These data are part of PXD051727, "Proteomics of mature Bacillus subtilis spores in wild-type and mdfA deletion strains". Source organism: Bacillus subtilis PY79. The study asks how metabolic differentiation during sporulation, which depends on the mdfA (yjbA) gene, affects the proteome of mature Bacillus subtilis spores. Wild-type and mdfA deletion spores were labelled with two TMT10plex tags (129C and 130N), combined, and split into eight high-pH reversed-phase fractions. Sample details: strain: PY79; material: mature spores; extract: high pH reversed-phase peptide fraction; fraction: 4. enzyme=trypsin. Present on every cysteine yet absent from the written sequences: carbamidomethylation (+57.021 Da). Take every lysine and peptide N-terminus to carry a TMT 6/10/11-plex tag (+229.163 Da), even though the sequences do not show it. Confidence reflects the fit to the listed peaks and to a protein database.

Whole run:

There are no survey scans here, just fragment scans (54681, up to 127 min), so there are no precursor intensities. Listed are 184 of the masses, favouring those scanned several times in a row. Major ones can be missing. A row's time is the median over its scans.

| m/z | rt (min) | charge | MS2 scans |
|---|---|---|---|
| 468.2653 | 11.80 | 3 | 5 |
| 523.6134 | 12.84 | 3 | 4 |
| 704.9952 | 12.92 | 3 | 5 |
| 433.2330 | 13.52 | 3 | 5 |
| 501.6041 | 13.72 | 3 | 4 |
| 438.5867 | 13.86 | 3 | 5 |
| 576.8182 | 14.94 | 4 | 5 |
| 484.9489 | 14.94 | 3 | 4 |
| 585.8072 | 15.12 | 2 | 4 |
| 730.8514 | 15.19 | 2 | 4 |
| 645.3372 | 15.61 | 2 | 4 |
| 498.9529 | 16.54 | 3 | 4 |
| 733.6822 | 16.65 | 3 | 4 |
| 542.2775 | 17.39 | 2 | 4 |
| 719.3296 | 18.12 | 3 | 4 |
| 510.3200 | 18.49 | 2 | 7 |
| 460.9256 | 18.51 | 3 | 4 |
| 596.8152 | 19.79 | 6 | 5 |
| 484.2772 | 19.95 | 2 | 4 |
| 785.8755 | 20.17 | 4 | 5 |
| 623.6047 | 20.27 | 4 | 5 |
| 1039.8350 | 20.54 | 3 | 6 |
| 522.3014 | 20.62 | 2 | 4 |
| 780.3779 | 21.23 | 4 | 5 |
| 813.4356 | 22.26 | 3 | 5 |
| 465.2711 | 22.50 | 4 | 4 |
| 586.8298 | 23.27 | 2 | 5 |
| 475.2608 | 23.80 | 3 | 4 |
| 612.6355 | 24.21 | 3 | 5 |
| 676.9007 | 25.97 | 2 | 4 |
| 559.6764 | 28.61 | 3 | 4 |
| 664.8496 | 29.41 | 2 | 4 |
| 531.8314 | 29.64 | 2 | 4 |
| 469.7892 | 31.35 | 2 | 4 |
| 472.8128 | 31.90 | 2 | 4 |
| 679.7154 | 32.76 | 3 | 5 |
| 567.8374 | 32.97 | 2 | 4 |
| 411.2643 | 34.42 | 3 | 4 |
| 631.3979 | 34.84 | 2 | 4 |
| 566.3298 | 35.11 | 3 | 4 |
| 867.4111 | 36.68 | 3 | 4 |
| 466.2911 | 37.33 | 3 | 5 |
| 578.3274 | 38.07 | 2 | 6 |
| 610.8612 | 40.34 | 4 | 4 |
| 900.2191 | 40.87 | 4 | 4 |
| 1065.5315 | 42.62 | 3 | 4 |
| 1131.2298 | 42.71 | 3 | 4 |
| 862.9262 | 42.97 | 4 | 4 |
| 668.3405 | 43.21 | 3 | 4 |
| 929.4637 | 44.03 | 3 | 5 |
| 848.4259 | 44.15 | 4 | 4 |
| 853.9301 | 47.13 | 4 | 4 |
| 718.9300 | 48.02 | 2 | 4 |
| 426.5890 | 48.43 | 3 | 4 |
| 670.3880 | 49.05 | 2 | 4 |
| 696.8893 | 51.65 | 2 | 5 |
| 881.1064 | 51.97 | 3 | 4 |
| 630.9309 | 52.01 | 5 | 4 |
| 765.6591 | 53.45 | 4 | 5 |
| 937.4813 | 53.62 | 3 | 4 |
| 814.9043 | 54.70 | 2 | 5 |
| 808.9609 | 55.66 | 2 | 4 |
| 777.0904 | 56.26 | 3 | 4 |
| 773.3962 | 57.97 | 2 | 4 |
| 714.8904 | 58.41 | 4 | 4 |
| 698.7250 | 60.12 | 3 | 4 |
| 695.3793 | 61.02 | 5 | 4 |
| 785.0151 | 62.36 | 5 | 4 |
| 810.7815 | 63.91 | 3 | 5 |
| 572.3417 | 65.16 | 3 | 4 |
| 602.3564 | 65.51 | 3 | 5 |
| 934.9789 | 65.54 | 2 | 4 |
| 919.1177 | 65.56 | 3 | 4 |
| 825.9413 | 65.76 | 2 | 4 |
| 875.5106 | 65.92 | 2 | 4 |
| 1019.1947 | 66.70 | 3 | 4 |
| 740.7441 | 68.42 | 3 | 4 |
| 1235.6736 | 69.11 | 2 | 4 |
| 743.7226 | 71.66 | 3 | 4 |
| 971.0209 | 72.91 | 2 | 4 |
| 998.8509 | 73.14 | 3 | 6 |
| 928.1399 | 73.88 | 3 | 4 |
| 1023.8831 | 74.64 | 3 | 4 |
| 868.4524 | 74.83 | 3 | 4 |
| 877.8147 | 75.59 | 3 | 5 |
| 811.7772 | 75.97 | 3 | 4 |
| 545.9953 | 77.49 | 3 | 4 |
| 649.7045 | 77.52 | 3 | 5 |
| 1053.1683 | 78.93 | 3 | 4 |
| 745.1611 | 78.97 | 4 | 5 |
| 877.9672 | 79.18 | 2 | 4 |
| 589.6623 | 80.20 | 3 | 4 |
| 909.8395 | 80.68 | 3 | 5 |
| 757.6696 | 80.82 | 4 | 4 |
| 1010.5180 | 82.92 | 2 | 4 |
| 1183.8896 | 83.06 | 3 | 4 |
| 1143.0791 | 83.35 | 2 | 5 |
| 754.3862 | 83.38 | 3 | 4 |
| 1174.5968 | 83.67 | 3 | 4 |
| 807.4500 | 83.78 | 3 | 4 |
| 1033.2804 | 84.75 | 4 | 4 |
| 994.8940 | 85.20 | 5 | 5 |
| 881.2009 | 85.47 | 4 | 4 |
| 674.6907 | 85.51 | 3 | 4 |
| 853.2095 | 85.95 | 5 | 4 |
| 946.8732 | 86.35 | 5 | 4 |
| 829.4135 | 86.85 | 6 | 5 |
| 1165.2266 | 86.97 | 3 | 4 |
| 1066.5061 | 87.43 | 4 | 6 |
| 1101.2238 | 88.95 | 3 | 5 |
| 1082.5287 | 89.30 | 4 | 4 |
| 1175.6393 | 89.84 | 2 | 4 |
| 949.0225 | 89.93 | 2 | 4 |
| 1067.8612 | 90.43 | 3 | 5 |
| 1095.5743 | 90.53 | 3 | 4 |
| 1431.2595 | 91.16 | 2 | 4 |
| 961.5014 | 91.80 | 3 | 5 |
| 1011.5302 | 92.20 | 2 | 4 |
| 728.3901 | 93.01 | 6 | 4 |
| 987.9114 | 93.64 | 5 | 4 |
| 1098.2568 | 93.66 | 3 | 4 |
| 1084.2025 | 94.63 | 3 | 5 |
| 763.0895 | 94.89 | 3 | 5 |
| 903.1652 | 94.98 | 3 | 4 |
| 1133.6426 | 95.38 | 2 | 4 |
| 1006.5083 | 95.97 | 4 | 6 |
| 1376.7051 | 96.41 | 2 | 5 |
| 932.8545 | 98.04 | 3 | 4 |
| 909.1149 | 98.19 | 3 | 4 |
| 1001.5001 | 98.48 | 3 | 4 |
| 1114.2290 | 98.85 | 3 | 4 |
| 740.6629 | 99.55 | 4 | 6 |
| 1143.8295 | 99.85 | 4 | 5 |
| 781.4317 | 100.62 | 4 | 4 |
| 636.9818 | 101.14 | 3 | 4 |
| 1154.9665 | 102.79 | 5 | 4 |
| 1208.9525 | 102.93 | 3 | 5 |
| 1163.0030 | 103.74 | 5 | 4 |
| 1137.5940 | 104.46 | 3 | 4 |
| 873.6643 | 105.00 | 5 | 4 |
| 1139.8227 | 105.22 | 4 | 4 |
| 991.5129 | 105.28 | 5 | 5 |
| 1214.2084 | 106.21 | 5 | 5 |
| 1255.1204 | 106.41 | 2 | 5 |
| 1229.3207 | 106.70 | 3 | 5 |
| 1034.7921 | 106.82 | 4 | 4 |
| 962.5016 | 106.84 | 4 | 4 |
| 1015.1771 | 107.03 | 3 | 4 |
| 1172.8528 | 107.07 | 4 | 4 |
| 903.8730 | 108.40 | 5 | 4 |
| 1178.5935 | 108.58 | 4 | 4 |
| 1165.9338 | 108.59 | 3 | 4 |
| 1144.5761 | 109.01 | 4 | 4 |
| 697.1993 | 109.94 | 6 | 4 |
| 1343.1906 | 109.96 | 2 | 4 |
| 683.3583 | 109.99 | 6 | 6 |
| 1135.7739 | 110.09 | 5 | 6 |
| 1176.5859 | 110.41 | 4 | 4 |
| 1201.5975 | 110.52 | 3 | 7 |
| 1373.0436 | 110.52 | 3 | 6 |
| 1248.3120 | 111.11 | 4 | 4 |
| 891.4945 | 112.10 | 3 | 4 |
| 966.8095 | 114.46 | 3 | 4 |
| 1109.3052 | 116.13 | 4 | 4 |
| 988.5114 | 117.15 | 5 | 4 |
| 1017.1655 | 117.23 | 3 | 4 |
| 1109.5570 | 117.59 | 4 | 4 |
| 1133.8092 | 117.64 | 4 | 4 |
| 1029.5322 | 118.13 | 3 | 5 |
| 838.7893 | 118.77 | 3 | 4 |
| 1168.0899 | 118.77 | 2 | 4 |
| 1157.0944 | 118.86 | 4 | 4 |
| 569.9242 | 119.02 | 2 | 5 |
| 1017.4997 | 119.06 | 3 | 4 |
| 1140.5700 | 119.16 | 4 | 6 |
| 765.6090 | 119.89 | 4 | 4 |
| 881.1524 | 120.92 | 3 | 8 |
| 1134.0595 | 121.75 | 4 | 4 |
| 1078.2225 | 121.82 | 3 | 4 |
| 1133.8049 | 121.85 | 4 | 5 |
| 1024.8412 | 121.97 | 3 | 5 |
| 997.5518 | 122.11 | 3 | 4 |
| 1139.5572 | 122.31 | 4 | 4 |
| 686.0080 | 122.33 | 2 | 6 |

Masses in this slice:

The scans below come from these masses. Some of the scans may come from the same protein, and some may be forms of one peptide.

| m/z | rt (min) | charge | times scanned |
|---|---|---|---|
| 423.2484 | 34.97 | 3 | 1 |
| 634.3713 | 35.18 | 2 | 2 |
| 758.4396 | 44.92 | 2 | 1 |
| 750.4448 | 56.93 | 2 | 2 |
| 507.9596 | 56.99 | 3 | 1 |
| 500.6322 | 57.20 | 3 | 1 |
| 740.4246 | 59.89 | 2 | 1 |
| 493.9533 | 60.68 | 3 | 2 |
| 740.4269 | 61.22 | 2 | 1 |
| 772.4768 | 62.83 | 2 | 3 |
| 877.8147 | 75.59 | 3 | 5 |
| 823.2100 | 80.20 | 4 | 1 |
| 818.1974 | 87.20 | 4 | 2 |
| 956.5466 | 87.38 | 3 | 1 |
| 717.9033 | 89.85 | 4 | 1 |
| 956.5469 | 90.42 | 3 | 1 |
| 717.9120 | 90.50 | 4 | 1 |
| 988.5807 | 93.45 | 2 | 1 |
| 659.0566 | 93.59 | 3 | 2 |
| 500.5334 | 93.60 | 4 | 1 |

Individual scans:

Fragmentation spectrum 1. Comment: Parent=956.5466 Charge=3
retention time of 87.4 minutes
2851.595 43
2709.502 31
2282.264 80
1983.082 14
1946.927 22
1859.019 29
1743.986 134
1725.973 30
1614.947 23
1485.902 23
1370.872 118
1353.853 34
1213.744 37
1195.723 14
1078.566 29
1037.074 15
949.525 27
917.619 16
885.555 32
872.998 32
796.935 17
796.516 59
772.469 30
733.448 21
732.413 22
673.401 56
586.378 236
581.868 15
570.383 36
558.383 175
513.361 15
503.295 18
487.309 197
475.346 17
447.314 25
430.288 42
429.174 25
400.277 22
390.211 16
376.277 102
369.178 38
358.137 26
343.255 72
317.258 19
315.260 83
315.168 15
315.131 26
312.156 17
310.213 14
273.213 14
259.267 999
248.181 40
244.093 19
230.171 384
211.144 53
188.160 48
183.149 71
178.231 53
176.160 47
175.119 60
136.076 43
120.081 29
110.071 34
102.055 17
Assigned peaks: 102.055 (E immonium), 175.119 (y1), 230.171 (whole tag), 310.213 (int. VPI), 315.260 (a1), 343.255 (b1), 390.211 (y3), 430.288 (b2), 487.309 (b3), 503.295 (y4), 558.383 (a4), 586.378 (b4), 673.401 (y6), 772.469 (y7), 796.516 (b6), 885.555 (y8), 1353.853 (y10-NH3), 1370.872 (y10), 1485.902 (y11), 1614.947 (y12), 1725.973 (y13-H2O), 1743.986 (y13), 1859.019 (y14), 1983.082 (b14), 2282.264 (y18)
Sequence: ISGVPIVNN(+0.98)EEDQKLVGIITNR [98%]

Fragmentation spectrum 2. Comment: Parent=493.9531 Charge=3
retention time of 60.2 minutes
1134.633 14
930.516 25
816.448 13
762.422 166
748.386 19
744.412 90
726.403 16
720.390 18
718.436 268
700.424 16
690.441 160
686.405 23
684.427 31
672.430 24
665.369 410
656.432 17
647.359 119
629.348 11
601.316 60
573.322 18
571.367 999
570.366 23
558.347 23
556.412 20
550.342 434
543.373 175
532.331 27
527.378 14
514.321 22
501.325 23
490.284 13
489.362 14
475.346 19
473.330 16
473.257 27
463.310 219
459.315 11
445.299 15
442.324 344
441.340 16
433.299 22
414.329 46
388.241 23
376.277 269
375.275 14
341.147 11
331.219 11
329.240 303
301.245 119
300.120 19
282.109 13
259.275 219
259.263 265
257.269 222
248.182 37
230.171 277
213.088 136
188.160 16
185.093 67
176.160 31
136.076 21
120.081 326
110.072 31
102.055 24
Assigned peaks: 102.055 (E immonium), 120.081 (F immonium), 185.093 (int. PN(+0.98)-CO), 213.088 (int. PN(+0.98)), 230.171 (whole tag), 282.109 (int. PN(+0.98)S-H2O), 300.120 (int. PN(+0.98)S), 301.245 (a1), 329.240 (b1), 376.277 (y1), 414.329 (a2), 442.324 (b2), 445.299 (y2-H2O), 463.310 (y2), 532.331 (y3-H2O), 543.373 (a3), 550.342 (y3), 571.367 (b3), 647.359 (y4-H2O), 665.369 (y4), 690.441 (a4), 700.424 (b4-H2O), 718.436 (b4), 744.412 (y5-H2O), 762.422 (y5), 930.516 (b6)
Sequence: VIEFPN(+0.98)SSK [99%]

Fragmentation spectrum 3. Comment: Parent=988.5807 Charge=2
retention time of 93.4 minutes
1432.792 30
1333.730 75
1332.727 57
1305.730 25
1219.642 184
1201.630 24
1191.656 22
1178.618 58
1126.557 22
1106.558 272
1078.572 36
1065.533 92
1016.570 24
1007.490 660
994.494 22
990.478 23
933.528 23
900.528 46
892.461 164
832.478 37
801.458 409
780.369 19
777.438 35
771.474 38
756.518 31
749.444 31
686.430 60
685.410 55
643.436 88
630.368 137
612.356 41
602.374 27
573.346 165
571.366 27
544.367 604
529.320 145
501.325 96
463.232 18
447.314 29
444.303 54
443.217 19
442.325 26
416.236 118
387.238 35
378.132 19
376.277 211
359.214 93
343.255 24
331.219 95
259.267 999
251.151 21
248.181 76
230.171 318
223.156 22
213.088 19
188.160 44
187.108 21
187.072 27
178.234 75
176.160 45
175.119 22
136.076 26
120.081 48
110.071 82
Assigned peaks: 120.081 (F immonium), 230.171 (whole tag), 331.219 (a1), 359.214 (b1), 376.277 (y1), 378.132 (int. FDD), 416.236 (b2), 443.217 (int. DDVL), 447.314 (y2), 501.325 (a3), 529.320 (b3), 544.367 (y3), 602.374 (a4), 612.356 (b4-H2O), 630.368 (b4), 643.436 (y4), 749.444 (a5), 756.518 (y5), 777.438 (b5), 892.461 (b6), 1007.490 (b7), 1078.572 (a8), 1106.558 (b8), 1191.656 (a9), 1201.630 (b9-H2O), 1219.642 (b9), 1332.727 (b10), 1333.730 (b10 isotope)
Sequence: EGLTFDDVLLVPAK selected as M+1 [99%]

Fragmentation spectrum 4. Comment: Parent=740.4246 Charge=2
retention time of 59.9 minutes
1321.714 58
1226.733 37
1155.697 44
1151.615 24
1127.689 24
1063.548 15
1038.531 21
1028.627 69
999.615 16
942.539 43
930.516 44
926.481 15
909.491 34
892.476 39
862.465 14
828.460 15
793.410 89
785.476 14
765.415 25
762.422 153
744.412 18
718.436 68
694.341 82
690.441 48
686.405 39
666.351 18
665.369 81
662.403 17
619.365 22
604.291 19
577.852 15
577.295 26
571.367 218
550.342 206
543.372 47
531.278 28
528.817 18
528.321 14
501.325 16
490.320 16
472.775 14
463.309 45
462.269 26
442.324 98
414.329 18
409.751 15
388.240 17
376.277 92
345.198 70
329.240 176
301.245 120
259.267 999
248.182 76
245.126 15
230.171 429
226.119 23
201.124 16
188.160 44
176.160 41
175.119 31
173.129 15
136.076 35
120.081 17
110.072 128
The same neutral mass as scan 2, at another charge and at about the same time. Recurring here: that scan's b3, b4, b6, y1, y2, y3, y4 and y5.
Assigned peaks: 120.081 (F immonium), 230.171 (whole tag), 301.245 (a1), 329.240 (b1), 376.277 (y1), 414.329 (a2), 442.324 (b2), 463.309 (y2), 543.372 (a3), 550.342 (y3), 571.367 (b3), 665.369 (y4), 690.441 (a4), 718.436 (b4), 744.412 (y5-H2O), 762.422 (y5), 909.491 (y6), 930.516 (b6), 1038.531 (y7), 1151.615 (y8)
Sequence: VIEFPN(+0.98)SSK [99%]

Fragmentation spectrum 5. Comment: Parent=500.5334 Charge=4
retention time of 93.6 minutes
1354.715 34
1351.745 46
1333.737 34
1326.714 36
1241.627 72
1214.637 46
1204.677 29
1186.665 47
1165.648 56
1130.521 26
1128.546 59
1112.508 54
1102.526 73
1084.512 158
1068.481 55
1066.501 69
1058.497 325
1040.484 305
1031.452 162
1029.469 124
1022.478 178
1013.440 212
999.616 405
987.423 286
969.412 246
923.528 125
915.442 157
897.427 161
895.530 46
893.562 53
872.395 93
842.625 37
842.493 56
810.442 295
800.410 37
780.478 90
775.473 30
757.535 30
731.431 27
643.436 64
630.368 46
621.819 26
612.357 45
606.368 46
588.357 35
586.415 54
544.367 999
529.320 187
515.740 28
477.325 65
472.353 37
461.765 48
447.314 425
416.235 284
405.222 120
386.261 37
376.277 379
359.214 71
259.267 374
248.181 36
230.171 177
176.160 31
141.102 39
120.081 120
Assigned peaks: 120.081 (F immonium), 230.171 (whole tag), 359.214 (b1), 376.277 (y1), 416.235 (b2), 447.314 (y2), 529.320 (b3), 544.367 (y3), 612.357 (b4-H2O), 630.368 (b4), 643.436 (y4), 1013.440 (b7-H2O), 1031.452 (b7), 1102.526 (a8), 1112.508 (b8-H2O), 1130.521 (b8), 1204.677 (y9-H2O), 1351.745 (y10-H2O)
Sequence: EGLTFDDVLLVPAK and an aluminium ion in place of three protons (+23.958 Da), position not fixed by the fragments [90%]

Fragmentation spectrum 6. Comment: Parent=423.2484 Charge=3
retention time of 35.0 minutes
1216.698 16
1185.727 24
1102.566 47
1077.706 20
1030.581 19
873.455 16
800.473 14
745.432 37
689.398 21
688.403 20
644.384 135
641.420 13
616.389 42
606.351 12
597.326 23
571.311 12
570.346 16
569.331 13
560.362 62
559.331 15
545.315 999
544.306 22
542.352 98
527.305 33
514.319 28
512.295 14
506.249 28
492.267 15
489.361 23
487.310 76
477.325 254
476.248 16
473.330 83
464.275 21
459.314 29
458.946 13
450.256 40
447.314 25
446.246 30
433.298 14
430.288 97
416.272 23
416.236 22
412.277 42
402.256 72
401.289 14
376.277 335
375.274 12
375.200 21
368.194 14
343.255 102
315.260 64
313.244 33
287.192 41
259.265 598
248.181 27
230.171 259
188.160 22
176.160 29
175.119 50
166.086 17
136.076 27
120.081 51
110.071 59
Assigned peaks: 230.171 (whole tag), 315.260 (a1), 343.255 (b1), 376.277 (y1), 412.277 (b2-H2O), 430.288 (b2), 459.314 (y2-H2O), 477.325 (y2), 527.305 (b3-H2O), 545.315 (b3), 560.362 (y3-CH4SO), 606.351 (y3-H2O), 616.389 (a4), 644.384 (b4)
Sequence: ISDVM(+15.99)TK [99%]

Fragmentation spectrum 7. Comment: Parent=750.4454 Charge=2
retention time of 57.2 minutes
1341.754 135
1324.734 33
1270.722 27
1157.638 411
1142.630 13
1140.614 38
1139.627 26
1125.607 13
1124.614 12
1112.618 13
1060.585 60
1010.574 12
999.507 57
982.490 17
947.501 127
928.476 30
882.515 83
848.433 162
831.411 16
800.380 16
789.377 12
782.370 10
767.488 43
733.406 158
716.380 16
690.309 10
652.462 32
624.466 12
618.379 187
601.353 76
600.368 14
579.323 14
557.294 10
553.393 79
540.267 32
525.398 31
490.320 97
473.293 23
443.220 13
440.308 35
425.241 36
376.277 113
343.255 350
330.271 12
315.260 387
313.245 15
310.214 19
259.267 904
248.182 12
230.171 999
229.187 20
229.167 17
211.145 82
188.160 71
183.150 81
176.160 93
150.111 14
Assigned peaks: 183.150 (int. PL-CO), 211.145 (int. PL), 230.171 (whole tag), 310.214 (int. PLV), 315.260 (a1), 343.255 (b1), 376.277 (y1), 425.241 (int. PLVD), 440.308 (b2), 473.293 (y2-NH3), 490.320 (y2), 525.398 (a3), 540.267 (int. PLVDD), 553.393 (b3), 579.323 (y8 2+), 600.368 (y3-H2O), 601.353 (y3-NH3), 618.379 (y3), 624.466 (a4), 652.462 (b4), 716.380 (y4-NH3), 733.406 (y4), 767.488 (b5), 831.411 (y5-NH3), 848.433 (y5), 882.515 (b6), 947.501 (y6), 1010.574 (b7), 1060.585 (y7), 1124.614 (b8), 1139.627 (y8-H2O), 1140.614 (y8-NH3), 1157.638 (y8)
Sequence: LPLVDDQNK [99%]

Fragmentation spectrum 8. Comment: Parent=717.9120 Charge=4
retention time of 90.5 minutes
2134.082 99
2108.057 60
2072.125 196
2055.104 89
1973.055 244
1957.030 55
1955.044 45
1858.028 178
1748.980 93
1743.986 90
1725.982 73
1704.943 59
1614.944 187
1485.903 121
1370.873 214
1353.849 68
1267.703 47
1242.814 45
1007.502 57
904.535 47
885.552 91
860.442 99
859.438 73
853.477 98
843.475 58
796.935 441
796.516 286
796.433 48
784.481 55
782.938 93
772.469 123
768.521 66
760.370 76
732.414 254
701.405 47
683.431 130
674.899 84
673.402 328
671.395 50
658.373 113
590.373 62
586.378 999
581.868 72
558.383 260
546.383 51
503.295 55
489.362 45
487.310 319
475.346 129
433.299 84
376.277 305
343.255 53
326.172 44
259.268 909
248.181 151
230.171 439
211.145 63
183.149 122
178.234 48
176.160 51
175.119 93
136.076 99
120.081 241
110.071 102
Assigned peaks: 175.119 (y1), 183.149 (int. PI-CO), 211.145 (int. PI), 230.171 (whole tag), 343.255 (b1), 487.310 (b3), 503.295 (y4), 558.383 (a4), 586.378 (b4), 673.402 (y6), 683.431 (b5), 768.521 (a6), 772.469 (y7), 796.516 (b6), 885.552 (y8), 1242.814 (y9), 1353.849 (y10-NH3), 1370.873 (y10), 1485.903 (y11), 1614.944 (y12), 1725.982 (y13-H2O), 1743.986 (y13), 1858.028 (y14), 1955.044 (y15-H2O), 1973.055 (y15), 2055.104 (y16-NH3), 2072.125 (y16)
Sequence: ISGVPIVN(+0.98)NEEDQKLVGIITNR selected as M+1 [60%]; or ISGVPIVNN(+0.98)EEDQKLVGIITNR selected as M+1 [25%]

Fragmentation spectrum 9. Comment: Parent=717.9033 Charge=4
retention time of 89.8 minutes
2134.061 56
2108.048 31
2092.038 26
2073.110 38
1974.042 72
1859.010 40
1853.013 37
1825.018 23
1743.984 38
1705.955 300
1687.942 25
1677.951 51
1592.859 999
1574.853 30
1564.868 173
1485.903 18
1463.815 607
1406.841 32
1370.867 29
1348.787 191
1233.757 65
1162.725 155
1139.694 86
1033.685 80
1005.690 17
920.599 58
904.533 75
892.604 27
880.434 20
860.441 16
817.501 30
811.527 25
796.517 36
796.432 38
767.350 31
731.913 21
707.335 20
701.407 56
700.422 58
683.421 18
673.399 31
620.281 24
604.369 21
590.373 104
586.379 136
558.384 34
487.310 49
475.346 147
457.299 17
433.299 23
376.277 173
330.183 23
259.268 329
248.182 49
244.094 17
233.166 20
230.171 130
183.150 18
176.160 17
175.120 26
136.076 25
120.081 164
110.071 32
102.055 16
Compared with scan 1, the neutral mass is about 0.97 Da heavier. The peaks in common include that scan's b4, b6, y1, y6, y10, y11, y13 and y14.
Assigned peaks: 102.055 (E immonium), 175.120 (y1), 230.171 (whole tag), 487.310 (b3), 558.384 (a4), 586.379 (b4), 673.399 (y6), 796.517 (b6), 1370.867 (y10), 1485.903 (y11), 1743.984 (y13), 1859.010 (y14), 1974.042 (y15), 2073.110 (y16)
Sequence: ISGVPIVN(+0.98)N(+0.98)EEDQKLVGIITNR [90%]

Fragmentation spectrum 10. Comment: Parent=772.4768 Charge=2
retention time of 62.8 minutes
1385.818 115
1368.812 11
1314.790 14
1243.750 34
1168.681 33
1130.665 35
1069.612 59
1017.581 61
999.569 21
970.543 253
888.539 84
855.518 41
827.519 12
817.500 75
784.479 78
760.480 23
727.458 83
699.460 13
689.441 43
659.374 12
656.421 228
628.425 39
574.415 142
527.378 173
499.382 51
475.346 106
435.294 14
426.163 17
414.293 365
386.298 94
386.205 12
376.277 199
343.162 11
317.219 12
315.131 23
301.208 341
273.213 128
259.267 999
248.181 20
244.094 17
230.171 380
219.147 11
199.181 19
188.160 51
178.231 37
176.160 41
Assigned peaks: 230.171 (whole tag), 244.094 (int. GAD), 273.213 (a1), 301.208 (b1), 315.131 (int. AGAD), 343.162 (int. GADV), 376.277 (y1), 386.298 (a2), 414.293 (b2), 475.346 (y2), 499.382 (a3), 527.378 (b3), 574.415 (y3), 628.425 (a4), 656.421 (b4), 689.441 (y4), 699.460 (a5), 727.458 (b5), 760.480 (y5), 784.479 (b6), 817.500 (y6), 827.519 (a7), 855.518 (b7), 888.539 (y7), 970.543 (b8), 999.569 (y8-H2O), 1017.581 (y8), 1069.612 (b9), 1130.665 (y9), 1168.681 (b10), 1243.750 (y10)
Sequence: ALIEAGADVVK [99%]

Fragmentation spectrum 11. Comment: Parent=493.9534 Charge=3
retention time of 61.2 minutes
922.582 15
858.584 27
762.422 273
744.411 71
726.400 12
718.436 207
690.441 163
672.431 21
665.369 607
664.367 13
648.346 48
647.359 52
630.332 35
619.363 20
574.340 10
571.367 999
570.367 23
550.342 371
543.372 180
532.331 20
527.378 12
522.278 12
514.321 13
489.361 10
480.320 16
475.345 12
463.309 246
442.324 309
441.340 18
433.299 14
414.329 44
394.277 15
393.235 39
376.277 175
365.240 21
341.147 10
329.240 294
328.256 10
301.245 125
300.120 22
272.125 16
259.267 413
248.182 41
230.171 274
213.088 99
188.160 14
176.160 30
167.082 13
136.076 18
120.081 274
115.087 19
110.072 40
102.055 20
The same precursor as scan 2. The peaks in common include scan 2's b2, b3, b4, y1, y2, y3, y4 and y5.
Assigned peaks: 102.055 (E immonium), 120.081 (F immonium), 213.088 (int. PN(+0.98)), 230.171 (whole tag), 300.120 (int. PN(+0.98)S), 301.245 (a1), 329.240 (b1), 376.277 (y1), 414.329 (a2), 442.324 (b2), 463.309 (y2), 532.331 (y3-H2O), 543.372 (a3), 550.342 (y3), 571.367 (b3), 647.359 (y4-H2O), 648.346 (y4-NH3), 665.369 (y4), 690.441 (a4), 718.436 (b4), 744.411 (y5-H2O), 762.422 (y5)
Sequence: VIEFPN(+0.98)SSK [99%]

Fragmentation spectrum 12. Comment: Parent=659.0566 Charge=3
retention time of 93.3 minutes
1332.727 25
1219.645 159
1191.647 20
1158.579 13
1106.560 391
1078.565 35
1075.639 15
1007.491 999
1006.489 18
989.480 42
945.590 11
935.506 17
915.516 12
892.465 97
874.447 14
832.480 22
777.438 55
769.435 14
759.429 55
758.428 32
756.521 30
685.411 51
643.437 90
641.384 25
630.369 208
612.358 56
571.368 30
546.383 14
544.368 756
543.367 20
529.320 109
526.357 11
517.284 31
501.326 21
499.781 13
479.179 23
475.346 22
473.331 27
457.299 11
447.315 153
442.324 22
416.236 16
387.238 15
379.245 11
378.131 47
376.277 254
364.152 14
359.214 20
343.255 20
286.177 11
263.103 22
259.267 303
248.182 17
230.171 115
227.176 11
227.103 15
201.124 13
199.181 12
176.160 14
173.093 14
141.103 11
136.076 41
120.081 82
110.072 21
Against scan 5, the neutral mass is about 23.96 Da lighter. The peaks in common include that scan's b1, b2, b3, b4, y1, y2, y3 and y4. Moved by the same mass: that scan's b7 to 1007.491, b8 to 1106.560.
Assigned peaks: 120.081 (F immonium), 199.181 (int. LL-CO), 227.176 (int. LL), 230.171 (whole tag), 263.103 (int. FD), 359.214 (b1), 364.152 (int. TFD), 376.277 (y1), 378.131 (int. FDD), 416.236 (b2), 447.315 (y2), 479.179 (int. TFDD), 501.326 (a3), 526.357 (y3-H2O), 529.320 (b3), 544.368 (y3), 612.358 (b4-H2O), 630.369 (b4), 643.437 (y4), 756.521 (y5), 759.429 (b5-H2O), 777.438 (b5), 874.447 (b6-H2O), 892.465 (b6), 989.480 (b7-H2O), 1007.491 (b7), 1078.565 (a8), 1106.560 (b8), 1191.647 (a9), 1219.645 (b9), 1332.727 (b10)
Sequence: EGLTFDDVLLVPAK [99%]

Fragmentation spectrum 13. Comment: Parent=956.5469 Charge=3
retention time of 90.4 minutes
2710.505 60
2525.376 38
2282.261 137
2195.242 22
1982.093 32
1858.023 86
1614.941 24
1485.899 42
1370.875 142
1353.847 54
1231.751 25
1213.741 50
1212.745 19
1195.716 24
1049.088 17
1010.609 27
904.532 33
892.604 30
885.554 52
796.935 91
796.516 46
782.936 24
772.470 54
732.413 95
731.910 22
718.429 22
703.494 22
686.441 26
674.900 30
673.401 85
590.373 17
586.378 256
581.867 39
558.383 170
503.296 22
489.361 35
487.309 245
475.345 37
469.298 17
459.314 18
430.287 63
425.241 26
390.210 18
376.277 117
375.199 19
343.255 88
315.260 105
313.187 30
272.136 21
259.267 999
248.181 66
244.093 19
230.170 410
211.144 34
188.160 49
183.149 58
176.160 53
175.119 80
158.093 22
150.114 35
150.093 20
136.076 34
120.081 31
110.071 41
The same precursor as scan 1, but 3 min later. A modification may sit on another residue here, which would move the fragments between the two sites. The peaks in common include scan 1's y4, y6, y7, y8, y10, y11, y12 and y18.
Assigned peaks: 158.093 (y1-NH3), 175.119 (y1), 230.170 (whole tag), 272.136 (y2-NH3), 315.260 (a1), 343.255 (b1), 390.210 (y3), 425.241 (int. PIVN(+0.98)), 430.287 (b2), 459.314 (a3), 469.298 (b3-H2O), 487.309 (b3), 503.296 (y4), 558.383 (a4), 586.378 (b4), 673.401 (y6), 772.470 (y7), 796.516 (b6), 885.554 (y8), 1010.609 (b8), 1353.847 (y10-NH3), 1370.875 (y10), 1485.899 (y11), 1614.941 (y12), 1858.023 (y14), 2195.242 (b16), 2282.261 (y18), 2525.376 (y21)
Sequence: ISGVPIVN(+0.98)NEEDQKLVGIITNR [98%]

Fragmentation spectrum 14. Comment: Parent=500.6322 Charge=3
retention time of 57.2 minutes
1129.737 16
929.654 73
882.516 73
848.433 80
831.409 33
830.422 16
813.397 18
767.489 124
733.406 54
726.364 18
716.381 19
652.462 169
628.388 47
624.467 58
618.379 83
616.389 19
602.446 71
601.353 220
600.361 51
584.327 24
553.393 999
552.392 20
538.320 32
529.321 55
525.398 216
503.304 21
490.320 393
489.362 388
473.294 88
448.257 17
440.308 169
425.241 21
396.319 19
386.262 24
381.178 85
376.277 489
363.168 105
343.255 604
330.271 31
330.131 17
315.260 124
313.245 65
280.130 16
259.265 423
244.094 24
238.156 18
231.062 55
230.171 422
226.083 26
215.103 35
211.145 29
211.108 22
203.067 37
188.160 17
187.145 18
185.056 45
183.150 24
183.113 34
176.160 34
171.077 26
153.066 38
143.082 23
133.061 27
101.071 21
The same neutral mass as scan 7, in a different charge state and at about the same time. Recurring here: scan 7's b4, b5, b6, y1, y2, y3, y4 and y5.
Assigned peaks: 101.071 (Q immonium), 183.150 (int. PL-CO), 203.067 (int. DD-CO), 211.145 (int. PL), 215.103 (int. VD), 230.171 (whole tag), 231.062 (int. DD), 244.094 (int. DQ), 315.260 (a1), 330.131 (int. VDD), 343.255 (b1), 376.277 (y1), 425.241 (int. PLVD), 440.308 (b2), 473.294 (y2-NH3), 490.320 (y2), 525.398 (a3), 553.393 (b3), 601.353 (y3-NH3), 618.379 (y3), 624.467 (a4), 652.462 (b4), 716.381 (y4-NH3), 733.406 (y4), 767.489 (b5), 830.422 (y5-H2O), 831.409 (y5-NH3), 848.433 (y5), 882.516 (b6)
Sequence: LPLVDDQNK [99%]

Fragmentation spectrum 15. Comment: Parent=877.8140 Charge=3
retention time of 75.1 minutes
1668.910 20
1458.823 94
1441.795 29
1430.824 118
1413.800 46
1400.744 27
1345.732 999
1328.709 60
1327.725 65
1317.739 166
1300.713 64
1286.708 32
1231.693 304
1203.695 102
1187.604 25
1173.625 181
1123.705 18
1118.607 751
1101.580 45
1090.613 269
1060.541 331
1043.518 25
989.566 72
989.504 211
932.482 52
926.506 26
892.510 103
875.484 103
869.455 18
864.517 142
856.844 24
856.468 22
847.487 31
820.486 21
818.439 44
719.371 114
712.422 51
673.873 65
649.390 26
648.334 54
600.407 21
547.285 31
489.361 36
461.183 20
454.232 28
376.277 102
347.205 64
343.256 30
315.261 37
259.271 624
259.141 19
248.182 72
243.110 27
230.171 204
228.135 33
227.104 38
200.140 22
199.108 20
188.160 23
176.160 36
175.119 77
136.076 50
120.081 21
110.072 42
Assigned peaks: 136.076 (Y immonium), 175.119 (y1), 199.108 (int. PE-CO), 200.140 (int. LN-CO), 227.104 (int. PE), 228.135 (int. LN), 230.171 (whole tag), 243.110 (int. AGN), 259.141 (y2-NH3), 315.261 (a1), 343.256 (b1), 347.205 (y3), 454.232 (int. PELN), 547.285 (y5), 600.407 (a3), 648.334 (y6), 712.422 (b4-NH3), 719.371 (y7), 818.439 (y8), 864.517 (a5), 875.484 (b5-NH3), 892.510 (b5), 932.482 (y9), 989.504 (y10), 989.566 (b6), 1043.518 (y11-NH3), 1060.541 (y11), 1090.613 (a7), 1101.580 (b7-NH3), 1118.607 (b7), 1173.625 (y12), 1203.695 (a8), 1231.693 (b8), 1286.708 (y13), 1317.739 (a9), 1327.725 (b9-H2O), 1328.709 (b9-NH3), 1345.732 (b9), 1400.744 (y14), 1430.824 (a10), 1441.795 (b10-NH3), 1458.823 (b10)
Sequence: IRETYPELNIIAGNVATAEATR [99%]

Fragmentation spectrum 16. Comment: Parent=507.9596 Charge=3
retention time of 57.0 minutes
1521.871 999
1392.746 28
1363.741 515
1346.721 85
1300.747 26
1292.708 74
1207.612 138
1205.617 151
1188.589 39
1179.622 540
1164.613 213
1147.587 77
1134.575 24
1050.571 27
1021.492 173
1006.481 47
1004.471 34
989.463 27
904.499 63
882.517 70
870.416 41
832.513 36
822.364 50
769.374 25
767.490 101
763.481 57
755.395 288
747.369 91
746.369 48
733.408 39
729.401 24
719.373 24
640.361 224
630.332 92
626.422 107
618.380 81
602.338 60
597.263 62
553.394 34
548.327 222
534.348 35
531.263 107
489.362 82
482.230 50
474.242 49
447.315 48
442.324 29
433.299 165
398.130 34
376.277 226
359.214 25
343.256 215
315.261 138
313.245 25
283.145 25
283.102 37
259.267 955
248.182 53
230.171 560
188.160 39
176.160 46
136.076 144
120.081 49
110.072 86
Relative to scan 7, this peptide measures about 21.98 Da heavier. The peaks in common include that scan's b1, b3, b5, y1 and y3. Shifted by that mass: scan 7's b6 to 904.499, y4 to 755.395, y5 to 870.416, y8 to 1179.622.
Assigned peaks: 230.171 (whole tag), 315.261 (a1), 343.256 (b1), 376.277 (y1), 553.394 (b3), 618.380 (y3), 755.395 (y4), 767.490 (b5), 870.416 (y5), 904.499 (b6), 1179.622 (y8), 1521.871 (p)
Sequence: LPLVDDQNK and a sodium ion in place of a proton (+21.982 Da), position not fixed by the fragments [90%]

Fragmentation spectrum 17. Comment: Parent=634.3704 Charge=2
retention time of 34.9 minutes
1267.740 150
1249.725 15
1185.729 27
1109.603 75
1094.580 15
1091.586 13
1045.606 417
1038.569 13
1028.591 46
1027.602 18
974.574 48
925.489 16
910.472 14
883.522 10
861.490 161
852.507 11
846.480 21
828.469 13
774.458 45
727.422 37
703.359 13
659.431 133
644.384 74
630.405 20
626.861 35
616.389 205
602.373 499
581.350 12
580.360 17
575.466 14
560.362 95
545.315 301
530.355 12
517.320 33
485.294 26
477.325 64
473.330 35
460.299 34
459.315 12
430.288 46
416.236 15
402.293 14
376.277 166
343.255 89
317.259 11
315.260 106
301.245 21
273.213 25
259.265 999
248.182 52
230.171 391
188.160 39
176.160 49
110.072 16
Same neutral mass as scan 6, in a different charge state and at about the same time. Shared peaks include that scan's b1, b2, b3, b4, y1 and y2.
Assigned peaks: 230.171 (whole tag), 315.260 (a1), 343.255 (b1), 376.277 (y1), 402.293 (a2), 430.288 (b2), 459.315 (y2-H2O), 460.299 (y2-NH3), 477.325 (y2), 517.320 (a3), 545.315 (b3), 560.362 (y3-CH4SO), 602.373 (p-CH4SO 2+), 616.389 (a4), 644.384 (b4), 659.431 (y4-CH4SO), 727.422 (b5-CH4SO), 774.458 (y5-CH4SO), 828.469 (b6-CH4SO), 861.490 (y6-CH4SO), 925.489 (y6), 1267.740 (p)
Sequence: ISDVM(+15.99)TK [99%]

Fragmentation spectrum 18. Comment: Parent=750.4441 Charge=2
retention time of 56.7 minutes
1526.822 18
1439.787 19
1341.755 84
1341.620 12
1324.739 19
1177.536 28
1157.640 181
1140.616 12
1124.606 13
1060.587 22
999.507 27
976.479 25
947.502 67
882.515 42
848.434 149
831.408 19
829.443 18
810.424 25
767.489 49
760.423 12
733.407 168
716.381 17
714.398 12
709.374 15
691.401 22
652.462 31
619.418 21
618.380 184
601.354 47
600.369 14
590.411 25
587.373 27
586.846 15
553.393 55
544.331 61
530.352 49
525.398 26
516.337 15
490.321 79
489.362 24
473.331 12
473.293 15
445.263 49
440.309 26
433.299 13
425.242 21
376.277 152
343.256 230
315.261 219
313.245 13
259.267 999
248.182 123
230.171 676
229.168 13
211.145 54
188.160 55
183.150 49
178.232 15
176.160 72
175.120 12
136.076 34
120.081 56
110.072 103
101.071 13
Same neutral mass as scan 14, at another charge. Shared peaks include scan 14's b4, b5, b6, y1, y2, y3, y4 and y5.
Assigned peaks: 101.071 (Q immonium), 230.171 (whole tag), 315.261 (a1), 343.256 (b1), 376.277 (y1), 425.242 (int. PLVD), 440.309 (b2), 473.293 (y2-NH3), 490.321 (y2), 525.398 (a3), 553.393 (b3), 600.369 (y3-H2O), 601.354 (y3-NH3), 618.380 (y3), 652.462 (b4), 716.381 (y4-NH3), 733.407 (y4), 767.489 (b5), 831.408 (y5-NH3), 848.434 (y5), 882.515 (b6), 947.502 (y6), 1060.587 (y7), 1140.616 (y8-NH3), 1157.640 (y8)
Sequence: LPLVDDQNK [99%]

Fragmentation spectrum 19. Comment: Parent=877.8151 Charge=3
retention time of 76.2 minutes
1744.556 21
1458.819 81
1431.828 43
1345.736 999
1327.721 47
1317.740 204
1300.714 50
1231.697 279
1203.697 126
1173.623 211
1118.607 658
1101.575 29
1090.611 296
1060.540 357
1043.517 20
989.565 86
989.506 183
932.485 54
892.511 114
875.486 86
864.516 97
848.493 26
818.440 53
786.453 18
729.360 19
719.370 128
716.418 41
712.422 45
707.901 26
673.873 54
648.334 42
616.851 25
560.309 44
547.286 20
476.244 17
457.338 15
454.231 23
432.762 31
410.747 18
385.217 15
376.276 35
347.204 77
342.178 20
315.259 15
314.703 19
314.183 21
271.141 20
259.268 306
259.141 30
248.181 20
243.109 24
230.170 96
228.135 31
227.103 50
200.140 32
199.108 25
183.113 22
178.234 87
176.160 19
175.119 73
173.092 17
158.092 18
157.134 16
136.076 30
Same precursor as scan 15. Shared peaks include that scan's y5, y6, y7, y8, y9, y10, y11 and y12.
Assigned peaks: 136.076 (Y immonium), 158.092 (y1-NH3), 173.092 (int. AT), 175.119 (y1), 199.108 (int. PE-CO), 200.140 (int. LN-CO), 227.103 (int. PE), 228.135 (int. LN), 230.170 (whole tag), 243.109 (int. AGN), 259.141 (y2-NH3), 271.141 (int. GNV), 314.703 (b3 2+), 315.259 (a1), 342.178 (int. AGNV), 347.204 (y3), 454.231 (int. PELN), 476.244 (y4), 547.286 (y5), 648.334 (y6), 712.422 (b4-NH3), 719.370 (y7), 786.453 (b11 2+), 818.440 (y8), 864.516 (a5), 875.486 (b5-NH3), 892.511 (b5), 932.485 (y9), 989.506 (y10), 989.565 (b6), 1043.517 (y11-NH3), 1060.540 (y11), 1090.611 (a7), 1101.575 (b7-NH3), 1118.607 (b7), 1173.623 (y12), 1203.697 (a8), 1231.697 (b8), 1317.740 (a9), 1327.721 (b9-H2O), 1345.736 (b9), 1458.819 (b10)
Sequence: IRETYPELNIIAGNVATAEATR [99%]

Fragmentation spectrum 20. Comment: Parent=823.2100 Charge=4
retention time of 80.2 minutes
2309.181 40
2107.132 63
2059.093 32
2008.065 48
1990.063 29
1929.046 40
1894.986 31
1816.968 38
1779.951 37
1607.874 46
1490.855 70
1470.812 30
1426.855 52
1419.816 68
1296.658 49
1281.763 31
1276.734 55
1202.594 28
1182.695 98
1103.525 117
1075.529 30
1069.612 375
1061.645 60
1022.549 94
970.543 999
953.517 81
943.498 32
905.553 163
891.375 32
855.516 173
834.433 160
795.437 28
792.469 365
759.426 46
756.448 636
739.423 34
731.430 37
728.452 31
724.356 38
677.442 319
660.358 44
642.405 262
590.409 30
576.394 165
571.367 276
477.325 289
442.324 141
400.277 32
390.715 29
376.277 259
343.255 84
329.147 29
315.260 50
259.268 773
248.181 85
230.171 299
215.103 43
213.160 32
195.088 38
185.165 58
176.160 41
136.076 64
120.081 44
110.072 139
Assigned peaks: 110.072 (H immonium), 185.165 (int. VI-CO), 195.088 (int. HG), 213.160 (int. VI), 215.103 (int. VD), 230.171 (whole tag), 315.260 (a1), 329.147 (int. NVD), 343.255 (b1), 376.277 (y1), 442.324 (b2), 477.325 (y2), 571.367 (b3), 576.394 (y3), 642.405 (b4), 677.442 (y4), 728.452 (a5), 739.423 (b5-NH3), 756.448 (b5), 792.469 (y5), 795.437 (b21 3+), 855.516 (b6), 905.553 (y6), 953.517 (b7-NH3), 970.543 (b7), 1061.645 (y8), 1069.612 (b8), 1182.695 (b9), 1276.734 (y10), 1281.763 (b10), 1470.812 (y12), 1607.874 (y13), 1779.951 (y15), 1894.986 (y16), 1990.063 (y17-H2O), 2008.065 (y17), 2107.132 (y18)
Sequence: LVEANVDVIVIDTAHGHSQGVLN(+0.98)TVTK selected as M+1 [90%]

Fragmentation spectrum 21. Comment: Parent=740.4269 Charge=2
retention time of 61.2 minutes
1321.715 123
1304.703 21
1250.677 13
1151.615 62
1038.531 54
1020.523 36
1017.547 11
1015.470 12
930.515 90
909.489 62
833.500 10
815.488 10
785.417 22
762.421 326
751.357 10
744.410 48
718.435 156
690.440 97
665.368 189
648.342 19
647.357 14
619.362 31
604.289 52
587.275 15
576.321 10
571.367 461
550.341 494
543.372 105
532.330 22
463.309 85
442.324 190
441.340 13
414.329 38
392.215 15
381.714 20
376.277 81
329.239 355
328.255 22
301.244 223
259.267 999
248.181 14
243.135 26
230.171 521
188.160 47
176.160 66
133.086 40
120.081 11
The same neutral mass as scan 11, at another charge and at about the same time. Recurring here: that scan's b2, b3, b4, y1, y2, y3, y4 and y5.
Assigned peaks: 120.081 (F immonium), 230.171 (whole tag), 243.135 (int. IE), 301.244 (a1), 329.239 (b1), 376.277 (y1), 381.714 (y5 2+), 414.329 (a2), 442.324 (b2), 463.309 (y2), 532.330 (y3-H2O), 543.372 (a3), 550.341 (y3), 571.367 (b3), 647.357 (y4-H2O), 648.342 (y4-NH3), 665.368 (y4), 690.440 (a4), 718.435 (b4), 744.410 (y5-H2O), 762.421 (y5), 815.488 (b5), 909.489 (y6), 930.515 (b6), 1017.547 (b7), 1020.523 (y7-H2O), 1038.531 (y7), 1151.615 (y8)
Sequence: VIEFPN(+0.98)SSK [99%]

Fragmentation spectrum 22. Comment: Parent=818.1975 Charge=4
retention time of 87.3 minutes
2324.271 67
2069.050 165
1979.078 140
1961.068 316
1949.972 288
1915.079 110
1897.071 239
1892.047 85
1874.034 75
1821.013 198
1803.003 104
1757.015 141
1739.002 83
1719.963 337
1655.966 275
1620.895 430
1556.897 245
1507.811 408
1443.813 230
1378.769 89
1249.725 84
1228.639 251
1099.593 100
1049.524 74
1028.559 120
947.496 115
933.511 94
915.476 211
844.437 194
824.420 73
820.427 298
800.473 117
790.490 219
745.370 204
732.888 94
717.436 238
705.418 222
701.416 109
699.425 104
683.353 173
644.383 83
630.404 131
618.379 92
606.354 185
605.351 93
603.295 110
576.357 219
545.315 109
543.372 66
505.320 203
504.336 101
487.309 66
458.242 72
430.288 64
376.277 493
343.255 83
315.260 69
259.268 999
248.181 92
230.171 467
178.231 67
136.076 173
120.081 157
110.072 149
Compared with scan 17, the neutral mass is about 2002.03 Da heavier. The peaks in common include scan 17's b1, b2, b3, b4 and y1.
Assigned peaks: 230.171 (whole tag), 315.260 (a1), 343.255 (b1), 376.277 (y1), 430.288 (b2), 487.309 (y2-H2O), 505.320 (y2), 545.315 (b3), 576.357 (y3), 606.354 (int. M(+15.99)TK), 644.383 (b4), 705.418 (int. VM(+15.99)TK), 820.427 (y5), 933.511 (y6), 947.496 (y22 3+), 1249.725 (b7), 1378.769 (b8), 1443.813 (b9-CH4SO), 1507.811 (b9), 1556.897 (b10-CH4SO), 1620.895 (b10), 1655.966 (b11-CH4SO), 1719.963 (b11), 1757.015 (b12-CH4SO), 1803.003 (b12-H2O), 1821.013 (b12), 1874.034 (b13-H2O), 1892.047 (b13), 1915.079 (b14-CH4SO), 1961.068 (b14-H2O), 1979.078 (b14)
Sequence: ISDVM(+15.99)TKEELVTASVGTTLDEAEK [99%]

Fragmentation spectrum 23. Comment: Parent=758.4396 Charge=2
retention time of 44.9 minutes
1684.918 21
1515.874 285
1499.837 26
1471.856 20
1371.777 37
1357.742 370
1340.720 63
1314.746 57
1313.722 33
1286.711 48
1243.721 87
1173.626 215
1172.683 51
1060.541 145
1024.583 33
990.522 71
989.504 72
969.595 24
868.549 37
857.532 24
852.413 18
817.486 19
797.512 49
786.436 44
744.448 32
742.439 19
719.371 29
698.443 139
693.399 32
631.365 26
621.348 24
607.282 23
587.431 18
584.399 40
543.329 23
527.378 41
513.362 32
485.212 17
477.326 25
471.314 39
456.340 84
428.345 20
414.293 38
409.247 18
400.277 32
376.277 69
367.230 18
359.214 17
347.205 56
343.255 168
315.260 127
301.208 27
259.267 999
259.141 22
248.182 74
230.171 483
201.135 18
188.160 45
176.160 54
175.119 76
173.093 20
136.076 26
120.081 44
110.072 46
Relative to scan 15, this peptide measures about 1115.56 Da lighter. Recurring here: scan 15's b1, y1, y3, y7, y10, y11 and y12.
Assigned peaks: 175.119 (y1), 230.171 (whole tag), 259.141 (y2-NH3), 315.260 (a1), 343.255 (b1), 347.205 (y3), 428.345 (a2), 456.340 (b2), 527.378 (b3), 584.399 (b4), 698.443 (b5), 719.371 (y7), 797.512 (b6), 868.549 (b7), 969.595 (b8), 989.504 (y10), 1060.541 (y11), 1173.626 (y12), 1515.874 (p)
Sequence: IIAGNVATAEATR [99%]

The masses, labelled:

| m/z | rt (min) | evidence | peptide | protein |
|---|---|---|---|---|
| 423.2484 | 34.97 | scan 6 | ISDVM(+15.99)TK | guaB |
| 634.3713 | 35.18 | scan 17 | ISDVM(+15.99)TK | guaB |
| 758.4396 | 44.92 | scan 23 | IIAGNVATAEATR | guaB |
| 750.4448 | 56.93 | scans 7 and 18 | LPLVDDQNK | guaB |
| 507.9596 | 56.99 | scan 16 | LPLVDDQNK + a sodium ion in place of a proton (+21.982 Da) (site open) | guaB |
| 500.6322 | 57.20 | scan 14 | LPLVDDQNK | guaB |
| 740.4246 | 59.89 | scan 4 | VIEFPN(+0.98)SSK | guaB |
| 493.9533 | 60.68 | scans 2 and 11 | VIEFPN(+0.98)SSK | guaB |
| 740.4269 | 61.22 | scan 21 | VIEFPN(+0.98)SSK | guaB |
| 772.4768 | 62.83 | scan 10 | ALIEAGADVVK | guaB |
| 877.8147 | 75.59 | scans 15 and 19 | IRETYPELNIIAGNVATAEATR | guaB |
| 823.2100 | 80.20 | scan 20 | LVEANVDVIVIDTAHGHSQGVLN(+0.98)TVTK selected as M+1 | guaB |
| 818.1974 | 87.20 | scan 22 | ISDVM(+15.99)TKEELVTASVGTTLDEAEK | guaB |
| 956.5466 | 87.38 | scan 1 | ISGVPIVNN(+0.98)EEDQKLVGIITNR | guaB |
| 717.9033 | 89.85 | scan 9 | ISGVPIVN(+0.98)N(+0.98)EEDQKLVGIITNR | guaB |
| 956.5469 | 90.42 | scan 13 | ISGVPIVN(+0.98)NEEDQKLVGIITNR | guaB |
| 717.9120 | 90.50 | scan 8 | ISGVPIVN(+0.98)NEEDQKLVGIITNR selected as M+1 (uncertain) | guaB |
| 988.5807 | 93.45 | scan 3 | EGLTFDDVLLVPAK selected as M+1 | guaB |
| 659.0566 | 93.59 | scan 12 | EGLTFDDVLLVPAK | guaB |
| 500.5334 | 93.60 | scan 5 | EGLTFDDVLLVPAK plus an aluminium ion in place of three protons (+23.958 Da), site not determined | guaB |

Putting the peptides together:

- Scans 1, 2, 3, 4, 5, 6, 7, 8, 9, 10, 11, 12, 13, 14, 15, 16, 17, 18, 19, 20, 21, 22 and 23: 10 peptides of Inosine-5'-monophosphate dehydrogenase (guaB, P21879). These scans cover residues 9-22, 120-141, 153-176, 186-194, 207-215 and 240-299 of its 488 residues.